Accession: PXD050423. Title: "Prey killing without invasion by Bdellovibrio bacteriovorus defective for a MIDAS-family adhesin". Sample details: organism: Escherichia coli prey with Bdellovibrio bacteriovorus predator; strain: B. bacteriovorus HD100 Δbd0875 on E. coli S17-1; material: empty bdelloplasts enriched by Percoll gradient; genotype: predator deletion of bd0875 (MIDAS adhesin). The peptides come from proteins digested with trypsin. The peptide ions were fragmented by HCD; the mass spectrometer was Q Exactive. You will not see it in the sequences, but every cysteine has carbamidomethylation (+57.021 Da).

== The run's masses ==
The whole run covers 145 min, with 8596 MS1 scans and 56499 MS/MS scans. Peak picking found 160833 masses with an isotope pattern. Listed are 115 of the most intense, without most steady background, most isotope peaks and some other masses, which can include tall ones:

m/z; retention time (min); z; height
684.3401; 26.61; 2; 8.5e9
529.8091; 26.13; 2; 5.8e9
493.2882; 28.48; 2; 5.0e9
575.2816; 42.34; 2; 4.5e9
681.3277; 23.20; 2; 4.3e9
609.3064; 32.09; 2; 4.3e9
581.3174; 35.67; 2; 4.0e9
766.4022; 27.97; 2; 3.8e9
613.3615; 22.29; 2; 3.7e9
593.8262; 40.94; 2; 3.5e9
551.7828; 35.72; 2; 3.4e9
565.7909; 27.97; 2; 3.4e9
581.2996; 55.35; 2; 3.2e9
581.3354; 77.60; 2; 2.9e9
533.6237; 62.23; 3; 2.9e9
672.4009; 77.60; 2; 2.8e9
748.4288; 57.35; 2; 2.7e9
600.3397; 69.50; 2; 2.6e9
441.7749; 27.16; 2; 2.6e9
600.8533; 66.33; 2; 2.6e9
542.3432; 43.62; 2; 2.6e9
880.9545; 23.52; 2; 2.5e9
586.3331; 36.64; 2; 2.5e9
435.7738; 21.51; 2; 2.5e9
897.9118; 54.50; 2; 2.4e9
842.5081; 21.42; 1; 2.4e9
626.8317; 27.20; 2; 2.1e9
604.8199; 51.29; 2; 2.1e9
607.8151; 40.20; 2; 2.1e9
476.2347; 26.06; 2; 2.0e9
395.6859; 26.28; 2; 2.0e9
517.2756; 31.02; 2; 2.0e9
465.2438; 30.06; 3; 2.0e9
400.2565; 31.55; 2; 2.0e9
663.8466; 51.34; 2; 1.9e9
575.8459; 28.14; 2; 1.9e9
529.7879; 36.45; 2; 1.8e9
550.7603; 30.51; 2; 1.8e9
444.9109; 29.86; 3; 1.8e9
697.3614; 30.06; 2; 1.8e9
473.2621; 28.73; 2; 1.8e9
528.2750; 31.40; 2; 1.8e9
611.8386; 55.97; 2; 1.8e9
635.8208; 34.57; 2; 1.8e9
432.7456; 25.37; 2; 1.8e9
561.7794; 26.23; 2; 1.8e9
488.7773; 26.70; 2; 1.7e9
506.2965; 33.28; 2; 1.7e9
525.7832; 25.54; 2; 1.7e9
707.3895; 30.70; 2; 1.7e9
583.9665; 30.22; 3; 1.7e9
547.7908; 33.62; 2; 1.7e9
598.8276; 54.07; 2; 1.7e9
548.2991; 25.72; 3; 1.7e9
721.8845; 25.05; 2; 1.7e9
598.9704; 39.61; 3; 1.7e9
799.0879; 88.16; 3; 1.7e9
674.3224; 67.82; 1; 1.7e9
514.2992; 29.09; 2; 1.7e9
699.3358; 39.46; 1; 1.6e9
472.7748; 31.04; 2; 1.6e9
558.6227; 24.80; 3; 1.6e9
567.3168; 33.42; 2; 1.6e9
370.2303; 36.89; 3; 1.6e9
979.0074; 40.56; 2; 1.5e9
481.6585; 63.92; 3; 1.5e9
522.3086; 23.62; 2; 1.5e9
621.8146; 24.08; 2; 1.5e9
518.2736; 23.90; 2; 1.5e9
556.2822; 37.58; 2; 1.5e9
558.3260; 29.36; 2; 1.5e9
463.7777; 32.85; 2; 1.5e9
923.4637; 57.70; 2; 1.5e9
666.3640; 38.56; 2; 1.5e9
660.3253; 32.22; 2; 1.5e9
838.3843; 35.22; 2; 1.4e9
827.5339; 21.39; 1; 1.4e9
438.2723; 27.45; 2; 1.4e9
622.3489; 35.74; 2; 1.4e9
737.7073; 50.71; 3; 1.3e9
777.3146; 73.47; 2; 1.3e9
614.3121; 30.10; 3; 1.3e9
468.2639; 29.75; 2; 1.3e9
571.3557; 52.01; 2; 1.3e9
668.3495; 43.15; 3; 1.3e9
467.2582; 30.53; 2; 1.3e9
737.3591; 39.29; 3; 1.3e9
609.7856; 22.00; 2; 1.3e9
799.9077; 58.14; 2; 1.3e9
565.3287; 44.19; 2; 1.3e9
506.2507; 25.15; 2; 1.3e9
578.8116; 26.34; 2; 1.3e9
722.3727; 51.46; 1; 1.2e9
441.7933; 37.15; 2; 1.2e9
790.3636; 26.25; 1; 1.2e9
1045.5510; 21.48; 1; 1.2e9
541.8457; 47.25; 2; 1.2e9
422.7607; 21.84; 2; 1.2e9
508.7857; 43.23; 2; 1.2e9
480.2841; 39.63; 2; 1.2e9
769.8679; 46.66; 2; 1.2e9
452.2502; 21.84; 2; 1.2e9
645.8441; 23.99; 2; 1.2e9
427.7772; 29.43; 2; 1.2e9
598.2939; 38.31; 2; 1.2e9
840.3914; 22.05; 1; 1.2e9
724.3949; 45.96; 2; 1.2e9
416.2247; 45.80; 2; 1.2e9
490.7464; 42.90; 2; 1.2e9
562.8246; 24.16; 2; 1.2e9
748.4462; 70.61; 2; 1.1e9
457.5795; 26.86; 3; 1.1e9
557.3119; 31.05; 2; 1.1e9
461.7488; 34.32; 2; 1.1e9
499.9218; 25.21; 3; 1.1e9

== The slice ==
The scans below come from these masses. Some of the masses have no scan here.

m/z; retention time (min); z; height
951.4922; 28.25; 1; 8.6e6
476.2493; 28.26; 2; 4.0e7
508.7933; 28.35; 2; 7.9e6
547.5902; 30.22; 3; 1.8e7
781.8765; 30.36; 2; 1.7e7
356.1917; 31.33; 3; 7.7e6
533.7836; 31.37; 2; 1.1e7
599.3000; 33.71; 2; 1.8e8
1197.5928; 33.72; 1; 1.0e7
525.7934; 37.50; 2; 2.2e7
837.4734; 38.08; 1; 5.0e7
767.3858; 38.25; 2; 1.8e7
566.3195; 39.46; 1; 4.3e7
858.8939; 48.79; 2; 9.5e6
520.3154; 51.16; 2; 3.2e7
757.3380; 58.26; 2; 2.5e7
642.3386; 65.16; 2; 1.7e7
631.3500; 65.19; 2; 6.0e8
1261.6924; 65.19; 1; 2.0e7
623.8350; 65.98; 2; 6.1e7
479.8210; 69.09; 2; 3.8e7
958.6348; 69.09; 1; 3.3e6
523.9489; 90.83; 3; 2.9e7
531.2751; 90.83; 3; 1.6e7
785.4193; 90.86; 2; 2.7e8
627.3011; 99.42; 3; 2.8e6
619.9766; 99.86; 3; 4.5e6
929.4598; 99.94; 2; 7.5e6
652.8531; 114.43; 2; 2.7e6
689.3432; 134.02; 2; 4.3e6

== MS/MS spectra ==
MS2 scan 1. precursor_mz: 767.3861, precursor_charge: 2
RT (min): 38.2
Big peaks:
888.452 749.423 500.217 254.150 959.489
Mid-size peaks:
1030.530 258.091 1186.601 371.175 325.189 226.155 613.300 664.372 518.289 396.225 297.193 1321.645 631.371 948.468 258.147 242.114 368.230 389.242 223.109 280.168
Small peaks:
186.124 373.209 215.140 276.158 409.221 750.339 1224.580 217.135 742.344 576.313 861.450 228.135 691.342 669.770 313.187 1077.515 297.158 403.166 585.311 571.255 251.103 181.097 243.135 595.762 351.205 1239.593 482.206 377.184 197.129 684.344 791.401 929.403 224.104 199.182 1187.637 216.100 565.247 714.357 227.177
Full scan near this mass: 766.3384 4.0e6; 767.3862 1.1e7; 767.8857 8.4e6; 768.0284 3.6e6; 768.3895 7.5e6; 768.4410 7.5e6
Possible peptides:
1. YSPGVAAPCLEIEK | 99%
Peak assignments: a2 at 223.109 | internal-SPG-H2O at 224.104 | internal-GVA at 228.135 | internal-SPG at 242.114 | b2 at 251.103 | internal-PGV at 254.150 | y2-H2O at 258.147 | y2 at 276.158 | internal-PGVA at 325.189 | internal-PCL at 371.175 | y3 at 389.242 | internal-PGVAA at 396.225 | internal-CLE at 403.166 | internal-PCLE at 500.217 | y4 at 518.289 | y5 at 631.371 | internal-PCLEIE at 742.344 | y6 at 791.401 | y7 at 888.452 | y8 at 959.489 | y9 at 1030.530

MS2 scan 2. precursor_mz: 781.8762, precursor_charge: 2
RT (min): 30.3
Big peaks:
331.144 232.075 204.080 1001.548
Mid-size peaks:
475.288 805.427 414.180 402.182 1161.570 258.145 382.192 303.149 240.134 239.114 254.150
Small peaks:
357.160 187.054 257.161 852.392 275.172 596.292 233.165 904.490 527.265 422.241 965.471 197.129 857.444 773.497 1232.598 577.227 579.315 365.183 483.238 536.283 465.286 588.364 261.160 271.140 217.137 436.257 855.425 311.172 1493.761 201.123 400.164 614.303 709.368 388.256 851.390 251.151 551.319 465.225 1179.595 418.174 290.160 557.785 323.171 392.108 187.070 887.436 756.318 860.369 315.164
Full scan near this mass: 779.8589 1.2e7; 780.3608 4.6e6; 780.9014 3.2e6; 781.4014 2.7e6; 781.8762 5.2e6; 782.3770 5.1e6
Possible peptides:
1. CAVACPVGCISLQK | 99%
Peak assignments: internal-PV at 197.129 | internal-IS at 201.123 | a2 at 204.080 | b2 at 232.075 | internal-PVG at 254.150 | y2-H2O at 257.161 | y2-NH3 at 258.145 | y2 at 275.172 | a3 at 303.149 | b3 at 331.144 | internal-CPV at 357.160 | y3 at 388.256 | b4 at 402.182 | internal-CPVG at 414.180 | internal-GCIS at 418.174 | y4 at 475.288 | internal-PVGCI at 527.265 | y7 at 805.427 | y8 at 904.490 | y9 at 1001.548 | y10 at 1161.570

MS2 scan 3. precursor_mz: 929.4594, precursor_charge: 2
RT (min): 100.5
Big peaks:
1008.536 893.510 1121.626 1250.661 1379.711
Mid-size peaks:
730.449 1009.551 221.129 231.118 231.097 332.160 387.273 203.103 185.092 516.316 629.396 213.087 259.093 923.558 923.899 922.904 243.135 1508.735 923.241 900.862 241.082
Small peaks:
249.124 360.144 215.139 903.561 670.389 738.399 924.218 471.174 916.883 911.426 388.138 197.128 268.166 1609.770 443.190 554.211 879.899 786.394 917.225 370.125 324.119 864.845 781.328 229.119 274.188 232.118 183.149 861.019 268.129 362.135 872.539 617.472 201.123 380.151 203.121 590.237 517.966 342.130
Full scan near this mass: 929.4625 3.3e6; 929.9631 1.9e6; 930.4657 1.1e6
Possible peptides:
1. FTTEEEIDYTIELVR | 99%
Peak assignments: internal-TT-H2O at 185.092 | internal-TI-H2O at 197.128 | internal-ID-CO at 201.123 | internal-TT at 203.103 | internal-TE-H2O at 213.087 | internal-TI at 215.139 | a2 at 221.129 | internal-ID at 229.119 | internal-TE at 231.097 | internal-EE-H2O at 241.082 | internal-EI at 243.135 | b2 at 249.124 | internal-EE at 259.093 | y2 at 274.188 | b3-H2O at 332.160 | internal-TEE-H2O at 342.130 | internal-TEE at 360.144 | internal-EEE-H2O at 370.125 | y3 at 387.273 | internal-EEE at 388.138 | y4 at 516.316 | y5 at 629.396 | y6 at 730.449 | y7 at 893.510 | y8 at 1008.536 | y9 at 1121.626 | y10 at 1250.661 | y11 at 1379.711 | y12 at 1508.735

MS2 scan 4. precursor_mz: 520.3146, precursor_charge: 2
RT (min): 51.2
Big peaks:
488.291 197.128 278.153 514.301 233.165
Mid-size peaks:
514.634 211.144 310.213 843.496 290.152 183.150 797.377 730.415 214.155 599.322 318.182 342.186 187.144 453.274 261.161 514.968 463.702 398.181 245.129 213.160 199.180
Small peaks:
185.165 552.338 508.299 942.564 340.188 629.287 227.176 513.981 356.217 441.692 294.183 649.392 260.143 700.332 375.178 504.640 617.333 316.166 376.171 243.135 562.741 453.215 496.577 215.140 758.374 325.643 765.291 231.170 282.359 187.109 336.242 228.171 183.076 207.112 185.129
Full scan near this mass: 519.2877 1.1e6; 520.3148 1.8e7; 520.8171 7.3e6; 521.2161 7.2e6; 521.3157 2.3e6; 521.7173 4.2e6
Possible peptides:
1. PVLLEPIMK | 99%
Peak assignments: b2 at 197.128 | y2-H2O at 260.143 | y2 at 278.153 | b3 at 310.213 | internal-LEP at 340.188 | internal-PIM at 342.186 | internal-LLE at 356.217 | internal-LLEP at 453.274 | y4 at 488.291 | b5 at 552.338 | y5-H2O at 599.322 | y5 at 617.333 | b6 at 649.392 | y6 at 730.415 | y7 at 843.496 | y8 at 942.564

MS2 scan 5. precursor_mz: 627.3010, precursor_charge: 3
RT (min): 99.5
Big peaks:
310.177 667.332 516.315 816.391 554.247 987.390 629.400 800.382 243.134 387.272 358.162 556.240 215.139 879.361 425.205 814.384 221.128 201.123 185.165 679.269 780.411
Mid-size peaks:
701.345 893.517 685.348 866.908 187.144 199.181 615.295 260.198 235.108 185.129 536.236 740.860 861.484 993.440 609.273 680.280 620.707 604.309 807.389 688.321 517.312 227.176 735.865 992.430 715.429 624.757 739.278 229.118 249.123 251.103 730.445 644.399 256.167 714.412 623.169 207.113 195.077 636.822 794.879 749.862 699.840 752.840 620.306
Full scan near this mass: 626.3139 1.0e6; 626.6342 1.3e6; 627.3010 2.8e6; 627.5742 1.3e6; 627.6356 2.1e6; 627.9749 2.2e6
Against scan 3, the neutral mass is about 21.98 Da heavier. Shared peaks include that scan's b2, y3, y4, y5, y6 and y7.
Possible peptides:
1. FTTEEEIDYTIELVR, carrying a sodium ion in place of a proton (+21.982 Da) at an undetermined site | 90%
Peak assignments: a2 at 221.128 | b2 at 249.123 | y3 at 387.272 | y4 at 516.315 | y5 at 629.400 | y10 2+ at 636.822 | y11 2+ at 701.345 | y6 at 730.445 | y13-H2O 2+ at 807.389 | y13 2+ at 816.391 | y14 2+ at 866.908 | y7 at 893.517 | b8 at 987.390

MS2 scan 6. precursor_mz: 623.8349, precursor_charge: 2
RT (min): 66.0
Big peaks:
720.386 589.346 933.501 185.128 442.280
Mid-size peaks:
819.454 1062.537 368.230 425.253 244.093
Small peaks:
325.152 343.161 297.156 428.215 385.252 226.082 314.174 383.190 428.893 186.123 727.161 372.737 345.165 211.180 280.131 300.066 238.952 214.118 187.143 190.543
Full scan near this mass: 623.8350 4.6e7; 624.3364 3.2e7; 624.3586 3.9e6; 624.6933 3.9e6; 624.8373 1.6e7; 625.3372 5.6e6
Possible peptides:
1. ALENVMFGPLR | 99%
Peak assignments: b2 at 185.128 | internal-NV-CO at 186.123 | internal-NV at 214.118 | internal-EN-H2O at 226.082 | internal-EN at 244.093 | b3 at 314.174 | internal-ENV-H2O at 325.152 | internal-ENV at 343.161 | y3-NH3 at 368.230 | y3 at 385.252 | y4-NH3 at 425.253 | b4 at 428.215 | y4 at 442.280 | y5 at 589.346 | y6 at 720.386 | y7 at 819.454 | y8 at 933.501 | y9 at 1062.537

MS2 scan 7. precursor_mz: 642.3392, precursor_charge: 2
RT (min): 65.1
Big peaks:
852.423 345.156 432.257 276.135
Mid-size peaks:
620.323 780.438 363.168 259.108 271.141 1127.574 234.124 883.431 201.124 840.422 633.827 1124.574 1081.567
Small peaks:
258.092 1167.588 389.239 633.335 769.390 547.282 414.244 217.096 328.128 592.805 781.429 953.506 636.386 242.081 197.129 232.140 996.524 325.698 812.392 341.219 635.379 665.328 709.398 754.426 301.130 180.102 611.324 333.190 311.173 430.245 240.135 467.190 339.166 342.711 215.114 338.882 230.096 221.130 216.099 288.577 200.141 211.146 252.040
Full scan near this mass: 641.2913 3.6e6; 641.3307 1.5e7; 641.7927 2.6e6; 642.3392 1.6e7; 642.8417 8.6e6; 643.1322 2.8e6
Possible peptides:
1. VGNLAFLDVTGR with a sodium ion in place of a proton (+21.982 Da); the site is not settled | 90%
Peak assignments: y2-NH3 at 215.114 | y2 at 232.140 | b3 at 271.141 | y3 at 333.190 | y4-H2O at 414.244 | y4 at 432.257 | y11 2+ at 592.805 | p-H2O 2+ at 633.335 | p-NH3 2+ at 633.827 | y6-NH3 at 665.328 | y7-NH3 at 812.392 | b8 at 852.423 | y8-NH3 at 883.431 | y9-NH3 at 996.524 | y10 at 1127.574 | y11-NH3 at 1167.588

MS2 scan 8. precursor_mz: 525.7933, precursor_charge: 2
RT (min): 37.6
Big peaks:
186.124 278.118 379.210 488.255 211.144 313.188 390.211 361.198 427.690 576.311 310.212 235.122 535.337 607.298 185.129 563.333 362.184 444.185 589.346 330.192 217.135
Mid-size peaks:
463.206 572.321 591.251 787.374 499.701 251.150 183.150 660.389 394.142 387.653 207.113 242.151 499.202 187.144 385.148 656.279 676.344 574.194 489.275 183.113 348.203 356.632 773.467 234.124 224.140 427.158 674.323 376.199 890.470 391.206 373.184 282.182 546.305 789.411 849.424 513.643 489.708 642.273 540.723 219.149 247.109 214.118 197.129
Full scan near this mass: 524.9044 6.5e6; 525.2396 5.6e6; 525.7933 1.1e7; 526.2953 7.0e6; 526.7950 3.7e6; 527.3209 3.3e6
Possible peptides:
1. AIQLHPLVC | 95%
Peak assignments: b2 at 185.129 | y2 at 278.118 | internal-PLV at 310.212 | b3 at 313.188 | internal-LHP at 348.203 | internal-QLH at 379.210 | y3 at 391.206 | y4 at 488.255 | a5 at 535.337 | b5-NH3 at 546.305 | b5 at 563.333 | b6 at 660.389 | b7 at 773.467 | y7-NH3 at 849.424

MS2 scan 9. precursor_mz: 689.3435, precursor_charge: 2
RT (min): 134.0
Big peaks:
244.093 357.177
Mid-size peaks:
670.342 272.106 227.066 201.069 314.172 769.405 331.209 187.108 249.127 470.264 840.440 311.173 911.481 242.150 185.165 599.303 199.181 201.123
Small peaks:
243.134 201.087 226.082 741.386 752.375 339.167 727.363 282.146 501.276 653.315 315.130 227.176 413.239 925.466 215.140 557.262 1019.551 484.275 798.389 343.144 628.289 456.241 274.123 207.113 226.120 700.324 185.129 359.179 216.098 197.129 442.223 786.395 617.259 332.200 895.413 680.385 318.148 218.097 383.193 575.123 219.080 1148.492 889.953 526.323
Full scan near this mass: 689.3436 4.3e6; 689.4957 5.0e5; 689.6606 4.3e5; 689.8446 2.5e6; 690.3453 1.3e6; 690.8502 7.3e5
Possible peptides:
1. DQIIEAVAAMSVM | 99%
Peak assignments: internal-SV at 187.108 | internal-II-CO at 199.181 | internal-MS-H2O at 201.069 | internal-EA at 201.087 | internal-IE-CO at 215.140 | a2 at 216.098 | internal-MS at 219.080 | b2-H2O at 226.082 | b2-NH3 at 227.066 | internal-II at 227.176 | internal-QI at 242.150 | internal-IE at 243.134 | b2 at 244.093 | y2 at 249.127 | internal-AAM at 274.123 | internal-IEA at 314.172 | y3-H2O at 318.148 | b3-H2O at 339.167 | b3 at 357.177 | internal-IEAV at 413.239 | b4 at 470.264 | internal-QIIE at 484.275 | b5 at 599.303 | b6-NH3 at 653.315 | b6 at 670.342 | b7-NH3 at 752.375 | b7 at 769.405 | b8 at 840.440 | b9 at 911.481

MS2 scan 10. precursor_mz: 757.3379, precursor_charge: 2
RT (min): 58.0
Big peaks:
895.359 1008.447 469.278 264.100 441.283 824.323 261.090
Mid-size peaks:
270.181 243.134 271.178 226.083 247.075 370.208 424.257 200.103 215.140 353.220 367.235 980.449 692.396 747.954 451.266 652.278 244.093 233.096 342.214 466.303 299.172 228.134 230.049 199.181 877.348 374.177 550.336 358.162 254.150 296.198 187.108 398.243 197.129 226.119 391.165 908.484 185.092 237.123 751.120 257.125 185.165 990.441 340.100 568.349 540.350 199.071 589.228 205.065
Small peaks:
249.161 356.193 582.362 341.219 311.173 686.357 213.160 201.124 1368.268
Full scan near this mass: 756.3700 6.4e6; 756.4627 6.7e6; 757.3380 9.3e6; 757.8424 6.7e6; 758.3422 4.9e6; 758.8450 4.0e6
Possible peptides:
1. KCSEFGDAIIENM | 90%
Peak assignments: internal-GDA at 244.093 | y2-NH3 at 247.075 | y2 at 264.100 | b5 at 652.278 | b7 at 824.323 | b8-H2O at 877.348 | b8 at 895.359 | a9 at 980.449 | b9-H2O at 990.441 | b9 at 1008.447

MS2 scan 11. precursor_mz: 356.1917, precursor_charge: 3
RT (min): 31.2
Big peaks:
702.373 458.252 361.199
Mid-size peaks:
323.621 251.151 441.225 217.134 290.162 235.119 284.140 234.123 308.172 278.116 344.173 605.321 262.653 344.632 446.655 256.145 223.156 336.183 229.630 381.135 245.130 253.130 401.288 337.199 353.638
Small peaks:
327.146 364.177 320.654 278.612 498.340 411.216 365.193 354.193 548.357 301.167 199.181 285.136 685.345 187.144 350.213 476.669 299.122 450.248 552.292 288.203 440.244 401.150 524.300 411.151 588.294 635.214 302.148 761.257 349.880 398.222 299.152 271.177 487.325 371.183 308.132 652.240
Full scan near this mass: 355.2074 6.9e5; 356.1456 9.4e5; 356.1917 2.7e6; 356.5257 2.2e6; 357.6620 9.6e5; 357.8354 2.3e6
Possible peptides:
1. GGLHPFPWR | 99%
Peak assignments: y3 2+ at 229.630 | internal-GLH at 308.172 | a4 at 337.199 | y2-NH3 at 344.173 | y2 at 361.199 | b4 at 365.193 | y3-H2O at 440.244 | y3-NH3 at 441.225 | y3 at 458.252 | y4-NH3 at 588.294 | y4 at 605.321 | y5-NH3 at 685.345 | y5 at 702.373

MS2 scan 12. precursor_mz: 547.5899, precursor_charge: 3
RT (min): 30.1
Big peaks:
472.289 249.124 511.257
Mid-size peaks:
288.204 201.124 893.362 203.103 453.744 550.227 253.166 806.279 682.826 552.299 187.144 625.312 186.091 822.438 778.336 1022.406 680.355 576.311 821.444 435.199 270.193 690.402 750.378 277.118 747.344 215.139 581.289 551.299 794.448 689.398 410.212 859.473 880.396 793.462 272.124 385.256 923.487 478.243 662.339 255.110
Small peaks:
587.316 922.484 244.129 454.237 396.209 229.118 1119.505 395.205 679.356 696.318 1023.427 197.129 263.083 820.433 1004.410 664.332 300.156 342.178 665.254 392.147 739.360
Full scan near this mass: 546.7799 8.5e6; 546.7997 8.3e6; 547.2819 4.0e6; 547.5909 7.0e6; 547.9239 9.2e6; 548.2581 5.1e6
Possible peptides:
1. FEDLDDRYDLRPS | 99%
Peak assignments: y2 at 203.103 | a2 at 249.124 | b2 at 277.118 | y3-NH3 at 342.178 | b3 at 392.147 | internal-DRY at 435.199 | y7 2+ at 453.744 | y4 at 472.289 | y8 2+ at 511.257 | internal-DDRY at 550.227 | y5 at 587.316 | y10 2+ at 625.312 | y11 2+ at 682.826 | y12 2+ at 747.344 | y6 at 750.378 | y9-NH3 at 1119.505

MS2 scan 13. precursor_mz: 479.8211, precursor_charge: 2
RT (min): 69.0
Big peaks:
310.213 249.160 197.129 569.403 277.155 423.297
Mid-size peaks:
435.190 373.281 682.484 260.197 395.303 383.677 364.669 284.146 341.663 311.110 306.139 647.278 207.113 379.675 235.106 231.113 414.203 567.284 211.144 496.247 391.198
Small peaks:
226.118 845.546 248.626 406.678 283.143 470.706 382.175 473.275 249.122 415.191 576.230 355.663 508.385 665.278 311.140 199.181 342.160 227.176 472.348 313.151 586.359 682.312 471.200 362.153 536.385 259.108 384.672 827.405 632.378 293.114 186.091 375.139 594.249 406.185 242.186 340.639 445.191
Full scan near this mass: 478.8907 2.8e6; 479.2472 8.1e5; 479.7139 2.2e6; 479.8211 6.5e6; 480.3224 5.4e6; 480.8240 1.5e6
Possible peptides:
1. IYIPVLIK | 99%
Peak assignments: y2-H2O at 242.186 | a2 at 249.160 | y2 at 260.197 | b2 at 277.155 | internal-IPV at 310.213 | y3 at 373.281 | internal-IPVL at 423.297 | y4 at 472.348 | internal-YIPV at 473.275 | y5 at 569.403 | b5 at 586.359 | y6 at 682.484 | y7 at 845.546

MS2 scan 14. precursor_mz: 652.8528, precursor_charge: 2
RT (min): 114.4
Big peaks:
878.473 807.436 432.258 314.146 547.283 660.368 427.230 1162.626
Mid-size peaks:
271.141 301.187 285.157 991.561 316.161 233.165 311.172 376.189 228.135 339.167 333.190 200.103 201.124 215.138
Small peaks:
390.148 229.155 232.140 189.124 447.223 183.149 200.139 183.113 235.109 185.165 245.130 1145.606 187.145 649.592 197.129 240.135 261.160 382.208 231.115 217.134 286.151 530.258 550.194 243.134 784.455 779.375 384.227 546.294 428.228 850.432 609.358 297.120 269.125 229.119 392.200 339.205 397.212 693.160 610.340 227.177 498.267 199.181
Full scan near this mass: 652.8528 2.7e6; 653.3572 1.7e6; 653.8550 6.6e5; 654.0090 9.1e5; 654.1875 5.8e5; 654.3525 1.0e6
Against scan 7, this peptide measures about 21.03 Da heavier. The peaks in common include that scan's y2, y3 and y4.
Possible peptides:
1. (+43.01)-VGNLAFLDVTGR | 90%
Peak assignments: internal-VT-H2O at 183.113 | b2 at 200.103 | internal-NL-CO at 200.139 | internal-VT at 201.124 | internal-NL at 228.135 | internal-LD at 229.119 | y2 at 232.140 | internal-FL-CO at 233.165 | internal-FL at 261.160 | internal-GNL at 285.157 | a3 at 286.151 | b3-NH3 at 297.120 | b3 at 314.146 | y3-NH3 at 316.161 | y3 at 333.190 | internal-FLD at 376.189 | b4 at 427.230 | y4 at 432.258 | internal-AFLD at 447.223 | b5 at 498.267 | y5-NH3 at 530.258 | y5 at 547.283 | y6 at 660.368 | y7 at 807.436 | y8 at 878.473 | y9 at 991.561 | y11-NH3 at 1145.606 | y11 at 1162.626

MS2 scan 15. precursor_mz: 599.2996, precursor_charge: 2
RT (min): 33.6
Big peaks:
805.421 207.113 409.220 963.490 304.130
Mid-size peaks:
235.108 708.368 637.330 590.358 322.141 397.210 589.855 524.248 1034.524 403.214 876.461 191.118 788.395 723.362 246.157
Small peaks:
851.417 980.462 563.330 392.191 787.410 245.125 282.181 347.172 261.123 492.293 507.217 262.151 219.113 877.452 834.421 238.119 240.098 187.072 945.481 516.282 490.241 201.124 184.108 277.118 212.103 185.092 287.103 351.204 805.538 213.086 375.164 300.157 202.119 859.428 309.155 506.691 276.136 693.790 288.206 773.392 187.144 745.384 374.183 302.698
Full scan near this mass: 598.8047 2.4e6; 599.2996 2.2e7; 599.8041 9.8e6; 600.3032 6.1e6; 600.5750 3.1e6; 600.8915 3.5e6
Possible peptides:
1. YASAPALDFSR | 99%
Peak assignments: a2 at 207.113 | b2 at 235.108 | y2-NH3 at 245.125 | y2 at 262.151 | internal-PAL at 282.181 | internal-ALD at 300.157 | b3-H2O at 304.130 | b3 at 322.141 | b4-H2O at 375.164 | y3-NH3 at 392.191 | internal-PALD at 397.210 | y7 2+ at 403.214 | y3 at 409.220 | y4-NH3 at 507.217 | y4 at 524.248 | y5 at 637.330 | y6 at 708.368 | y7-H2O at 787.410 | y7-NH3 at 788.395 | y7 at 805.421 | y8-NH3 at 859.428 | y8 at 876.461 | y9-H2O at 945.481 | y9 at 963.490 | y10 at 1034.524

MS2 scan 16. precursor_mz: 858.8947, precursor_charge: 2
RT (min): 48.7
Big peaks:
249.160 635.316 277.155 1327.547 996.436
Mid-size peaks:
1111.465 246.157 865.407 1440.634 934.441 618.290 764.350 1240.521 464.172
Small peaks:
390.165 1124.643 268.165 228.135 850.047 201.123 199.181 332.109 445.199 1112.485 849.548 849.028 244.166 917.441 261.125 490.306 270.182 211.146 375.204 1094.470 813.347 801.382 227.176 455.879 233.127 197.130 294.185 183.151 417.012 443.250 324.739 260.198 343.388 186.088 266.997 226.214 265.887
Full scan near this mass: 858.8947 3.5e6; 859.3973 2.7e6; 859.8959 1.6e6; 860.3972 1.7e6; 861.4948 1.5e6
Possible peptides:
1. YLISEDMTEPYEAR | 99%
Peak assignments: internal-LI-CO at 199.181 | internal-IS at 201.123 | internal-LI at 227.176 | internal-PY-CO at 233.127 | y2 at 246.157 | a2 at 249.160 | internal-PY at 261.125 | b2 at 277.155 | internal-SED at 332.109 | y3 at 375.204 | internal-EPY at 390.165 | internal-LISE at 443.250 | y5-NH3 at 618.290 | y5 at 635.316 | y6 at 764.350 | y7 at 865.407 | y8 at 996.436 | y9 at 1111.465 | y10 at 1240.521 | y11 at 1327.547 | y12 at 1440.634

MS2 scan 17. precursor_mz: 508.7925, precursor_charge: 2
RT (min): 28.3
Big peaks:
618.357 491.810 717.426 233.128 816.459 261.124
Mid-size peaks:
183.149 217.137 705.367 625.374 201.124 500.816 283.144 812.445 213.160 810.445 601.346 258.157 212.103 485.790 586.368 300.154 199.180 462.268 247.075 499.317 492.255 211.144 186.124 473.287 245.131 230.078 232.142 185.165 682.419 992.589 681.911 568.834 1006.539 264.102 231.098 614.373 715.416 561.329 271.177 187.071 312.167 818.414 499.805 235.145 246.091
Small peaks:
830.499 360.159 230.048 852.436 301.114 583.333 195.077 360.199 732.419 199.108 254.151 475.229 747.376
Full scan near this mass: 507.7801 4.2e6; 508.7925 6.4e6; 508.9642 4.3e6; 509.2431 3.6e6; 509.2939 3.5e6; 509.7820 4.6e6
Possible peptides:
1. ADIVGVSSLR | 99%
Peak assignments: b2 at 187.071 | y2-NH3 at 271.177 | b3 at 300.154 | y4 at 462.268 | y5 at 561.329 | y6 at 618.357 | y7 at 717.426 | y8 at 830.499

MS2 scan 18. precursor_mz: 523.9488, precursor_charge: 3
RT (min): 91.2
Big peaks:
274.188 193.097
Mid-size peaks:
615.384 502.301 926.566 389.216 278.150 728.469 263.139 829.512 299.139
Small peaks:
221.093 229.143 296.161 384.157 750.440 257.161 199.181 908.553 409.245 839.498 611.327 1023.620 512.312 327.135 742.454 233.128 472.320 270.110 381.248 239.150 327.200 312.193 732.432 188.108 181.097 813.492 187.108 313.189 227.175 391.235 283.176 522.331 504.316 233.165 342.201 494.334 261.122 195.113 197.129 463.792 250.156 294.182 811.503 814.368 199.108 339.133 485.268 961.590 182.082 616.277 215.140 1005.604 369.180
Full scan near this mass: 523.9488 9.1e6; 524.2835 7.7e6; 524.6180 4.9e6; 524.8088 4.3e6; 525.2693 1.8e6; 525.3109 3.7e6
Possible peptides:
1. GYYYPPTLLLDVR | 99%
Peak assignments: internal-PT-H2O at 181.097 | a2 at 193.097 | y3 2+ at 195.113 | internal-TL-H2O at 197.129 | internal-PT at 199.108 | internal-LL-CO at 199.181 | internal-TL at 215.140 | b2 at 221.093 | internal-LL at 227.175 | internal-YP-CO at 233.128 | y2-NH3 at 257.161 | internal-YP at 261.122 | y2 at 274.188 | internal-PPT-H2O at 278.150 | internal-PTL-H2O at 294.182 | internal-PPT at 296.161 | internal-YY-CO at 299.139 | internal-PTL at 312.193 | internal-YY at 327.135 | internal-LLD at 342.201 | b3 at 384.157 | y3 at 389.216 | internal-PPTL at 409.245 | y8 2+ at 463.792 | y4-NH3 at 485.268 | y4 at 502.301 | y9 2+ at 512.312 | internal-PPTLL at 522.331 | y5 at 615.384 | y6 at 728.469 | y7-H2O at 811.503 | y7 at 829.512 | y8-H2O at 908.553 | y8 at 926.566 | y9-H2O at 1005.604 | y9 at 1023.620

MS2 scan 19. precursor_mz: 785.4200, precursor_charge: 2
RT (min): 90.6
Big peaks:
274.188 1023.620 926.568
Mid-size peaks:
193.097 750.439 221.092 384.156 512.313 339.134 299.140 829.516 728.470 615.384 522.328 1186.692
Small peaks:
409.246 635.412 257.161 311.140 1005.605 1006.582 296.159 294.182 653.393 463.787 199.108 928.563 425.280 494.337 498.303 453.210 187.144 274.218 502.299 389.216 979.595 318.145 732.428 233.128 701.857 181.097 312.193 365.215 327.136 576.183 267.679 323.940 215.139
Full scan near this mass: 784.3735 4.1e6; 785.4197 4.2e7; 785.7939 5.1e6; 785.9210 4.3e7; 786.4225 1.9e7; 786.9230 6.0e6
Same neutral mass as scan 18, at another charge. Recurring here: scan 18's y4, y5, y6, y7, y8, y8 2+, y9 and y9 2+.
Possible peptides:
1. GYYYPPTLLLDVR | 99%
Peak assignments: internal-PT-H2O at 181.097 | internal-TL-CO at 187.144 | a2 at 193.097 | internal-PT at 199.108 | internal-TL at 215.139 | b2 at 221.092 | y2-NH3 at 257.161 | y2 at 274.188 | internal-PTL-H2O at 294.182 | internal-PPT at 296.159 | internal-YY-CO at 299.140 | internal-PTL at 312.193 | internal-YY at 327.136 | b3 at 384.156 | y3 at 389.216 | internal-PPTL at 409.246 | internal-PTLL at 425.280 | y8 2+ at 463.787 | y4 at 502.299 | y9 2+ at 512.313 | internal-PPTLL at 522.328 | y5 at 615.384 | internal-PPTLLL at 635.412 | y6 at 728.470 | y7 at 829.516 | y8 at 926.568 | y9-H2O at 1005.605 | y9 at 1023.620 | y10 at 1186.692

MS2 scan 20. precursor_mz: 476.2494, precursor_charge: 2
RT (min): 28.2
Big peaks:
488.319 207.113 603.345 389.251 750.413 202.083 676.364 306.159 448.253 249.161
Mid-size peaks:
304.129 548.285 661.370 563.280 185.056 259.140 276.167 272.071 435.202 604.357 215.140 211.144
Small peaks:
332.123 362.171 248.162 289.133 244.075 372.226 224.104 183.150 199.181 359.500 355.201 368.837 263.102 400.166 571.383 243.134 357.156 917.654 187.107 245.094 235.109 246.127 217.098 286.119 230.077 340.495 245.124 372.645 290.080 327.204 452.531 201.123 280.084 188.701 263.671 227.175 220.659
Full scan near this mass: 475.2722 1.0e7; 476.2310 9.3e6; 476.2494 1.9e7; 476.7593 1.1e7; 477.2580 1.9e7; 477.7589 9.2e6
Possible peptides:
1. SNFDVLTR | 99%
Peak assignments: b2-NH3 at 185.056 | b2 at 202.083 | internal-LT at 215.140 | internal-FD-CO at 235.109 | y2-NH3 at 259.140 | internal-FD at 263.102 | y2 at 276.167 | b3-NH3 at 332.123 | internal-FDV at 362.171 | y3-NH3 at 372.226 | y3 at 389.251 | y4 at 488.319 | y5 at 603.345 | y6 at 750.413

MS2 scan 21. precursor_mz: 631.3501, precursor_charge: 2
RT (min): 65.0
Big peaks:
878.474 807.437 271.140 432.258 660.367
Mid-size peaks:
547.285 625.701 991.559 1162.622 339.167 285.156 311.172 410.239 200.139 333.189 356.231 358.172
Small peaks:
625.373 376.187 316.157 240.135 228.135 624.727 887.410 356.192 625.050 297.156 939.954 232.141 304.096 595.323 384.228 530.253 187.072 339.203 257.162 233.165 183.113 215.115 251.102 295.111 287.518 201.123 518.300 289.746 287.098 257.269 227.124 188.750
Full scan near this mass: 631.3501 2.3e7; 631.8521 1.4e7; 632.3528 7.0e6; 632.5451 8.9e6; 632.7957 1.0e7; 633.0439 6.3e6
Against scan 7, this peptide measures about 21.98 Da lighter. Recurring here: that scan's b3, y2, y3 and y4.
Possible peptides:
1. VGNLAFLDVTGR | 99%
Peak assignments: internal-VT-H2O at 183.113 | internal-NL-CO at 200.139 | internal-VT at 201.123 | y2-NH3 at 215.115 | internal-NL at 228.135 | y2 at 232.141 | b3 at 271.140 | internal-GNL at 285.156 | y3 at 333.189 | internal-GNLA at 356.192 | a4 at 356.231 | internal-FLD at 376.187 | b4 at 384.228 | y4 at 432.258 | y5-NH3 at 530.253 | y5 at 547.285 | y6 at 660.367 | y7 at 807.437 | y8 at 878.474 | y9 at 991.559 | y11 at 1162.622

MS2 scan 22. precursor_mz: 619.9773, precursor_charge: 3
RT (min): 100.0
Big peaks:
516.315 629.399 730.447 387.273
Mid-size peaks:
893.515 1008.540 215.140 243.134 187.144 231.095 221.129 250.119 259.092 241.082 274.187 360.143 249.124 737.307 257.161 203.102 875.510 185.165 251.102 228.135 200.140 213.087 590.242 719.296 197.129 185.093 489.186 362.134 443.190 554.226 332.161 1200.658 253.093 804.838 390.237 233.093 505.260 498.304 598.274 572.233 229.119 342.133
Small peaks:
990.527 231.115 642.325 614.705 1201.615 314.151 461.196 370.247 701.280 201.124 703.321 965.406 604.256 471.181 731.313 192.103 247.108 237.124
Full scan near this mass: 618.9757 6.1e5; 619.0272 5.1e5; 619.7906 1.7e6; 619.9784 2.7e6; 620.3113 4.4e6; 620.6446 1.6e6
Same neutral mass as scan 3, in a different charge state and at about the same time. The peaks in common include scan 3's b2, y2, y3, y4, y5, y6, y7 and y8.
Possible peptides:
1. FTTEEEIDYTIELVR | 99%
Peak assignments: internal-TT-H2O at 185.093 | internal-TI-CO at 187.144 | internal-TI-H2O at 197.129 | internal-ID-CO at 201.124 | internal-TT at 203.102 | internal-TI at 215.140 | a2 at 221.129 | internal-ID at 229.119 | b2-H2O at 231.115 | internal-EE-H2O at 241.082 | internal-EI at 243.134 | b2 at 249.124 | y2-NH3 at 257.161 | internal-EE at 259.092 | y2 at 274.187 | b3-H2O at 332.161 | internal-TEE-H2O at 342.133 | internal-TEE at 360.143 | y3-NH3 at 370.247 | y3 at 387.273 | b4-H2O at 461.196 | internal-TEEE at 489.186 | y4-H2O at 498.304 | y4 at 516.315 | b5-H2O at 590.242 | y5 at 629.399 | b6-H2O at 719.296 | y6 at 730.447 | b6 at 737.307 | y7-H2O at 875.510 | y7 at 893.515 | b8 at 965.406 | y8-H2O at 990.527 | y8 at 1008.540

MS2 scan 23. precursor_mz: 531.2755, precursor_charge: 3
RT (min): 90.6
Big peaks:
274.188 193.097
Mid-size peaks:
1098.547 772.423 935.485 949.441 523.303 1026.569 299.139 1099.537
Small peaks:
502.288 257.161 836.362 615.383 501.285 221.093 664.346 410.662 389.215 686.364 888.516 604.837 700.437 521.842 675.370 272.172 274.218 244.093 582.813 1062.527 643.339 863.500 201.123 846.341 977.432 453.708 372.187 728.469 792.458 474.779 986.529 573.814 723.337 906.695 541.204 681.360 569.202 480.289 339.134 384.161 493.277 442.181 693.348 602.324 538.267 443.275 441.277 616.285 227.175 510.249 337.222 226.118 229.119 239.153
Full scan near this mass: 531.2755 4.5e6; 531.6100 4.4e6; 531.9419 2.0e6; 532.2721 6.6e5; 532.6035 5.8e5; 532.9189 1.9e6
Possible peptides: no peptide assigned

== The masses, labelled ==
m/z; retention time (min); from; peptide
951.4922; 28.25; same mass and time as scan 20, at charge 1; SNFDVLTR
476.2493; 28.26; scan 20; SNFDVLTR
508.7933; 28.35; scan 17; ADIVGVSSLR
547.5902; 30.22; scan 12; FEDLDDRYDLRPS
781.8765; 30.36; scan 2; CAVACPVGCISLQK
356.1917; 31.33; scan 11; GGLHPFPWR
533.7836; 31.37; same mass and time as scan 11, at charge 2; GGLHPFPWR
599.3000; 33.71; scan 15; YASAPALDFSR
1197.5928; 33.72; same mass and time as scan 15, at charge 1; YASAPALDFSR
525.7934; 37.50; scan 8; AIQLHPLVC
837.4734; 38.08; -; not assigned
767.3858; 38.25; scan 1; YSPGVAAPCLEIEK
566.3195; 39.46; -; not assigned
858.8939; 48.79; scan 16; YLISEDMTEPYEAR
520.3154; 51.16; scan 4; PVLLEPIMK
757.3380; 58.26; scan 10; KCSEFGDAIIENM
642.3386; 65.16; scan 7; VGNLAFLDVTGR plus a sodium ion in place of a proton (+21.982 Da), site not determined
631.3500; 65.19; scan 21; VGNLAFLDVTGR
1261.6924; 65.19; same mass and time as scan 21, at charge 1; VGNLAFLDVTGR
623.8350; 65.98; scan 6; ALENVMFGPLR
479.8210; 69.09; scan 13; IYIPVLIK
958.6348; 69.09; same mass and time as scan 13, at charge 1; IYIPVLIK
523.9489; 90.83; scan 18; GYYYPPTLLLDVR
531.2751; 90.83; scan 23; not assigned
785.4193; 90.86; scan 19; GYYYPPTLLLDVR
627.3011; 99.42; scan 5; FTTEEEIDYTIELVR plus a sodium ion in place of a proton (+21.982 Da), site not determined
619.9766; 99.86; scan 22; FTTEEEIDYTIELVR
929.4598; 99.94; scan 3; FTTEEEIDYTIELVR
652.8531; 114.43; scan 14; (+43.01)-VGNLAFLDVTGR
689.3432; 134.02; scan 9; DQIIEAVAAMSVM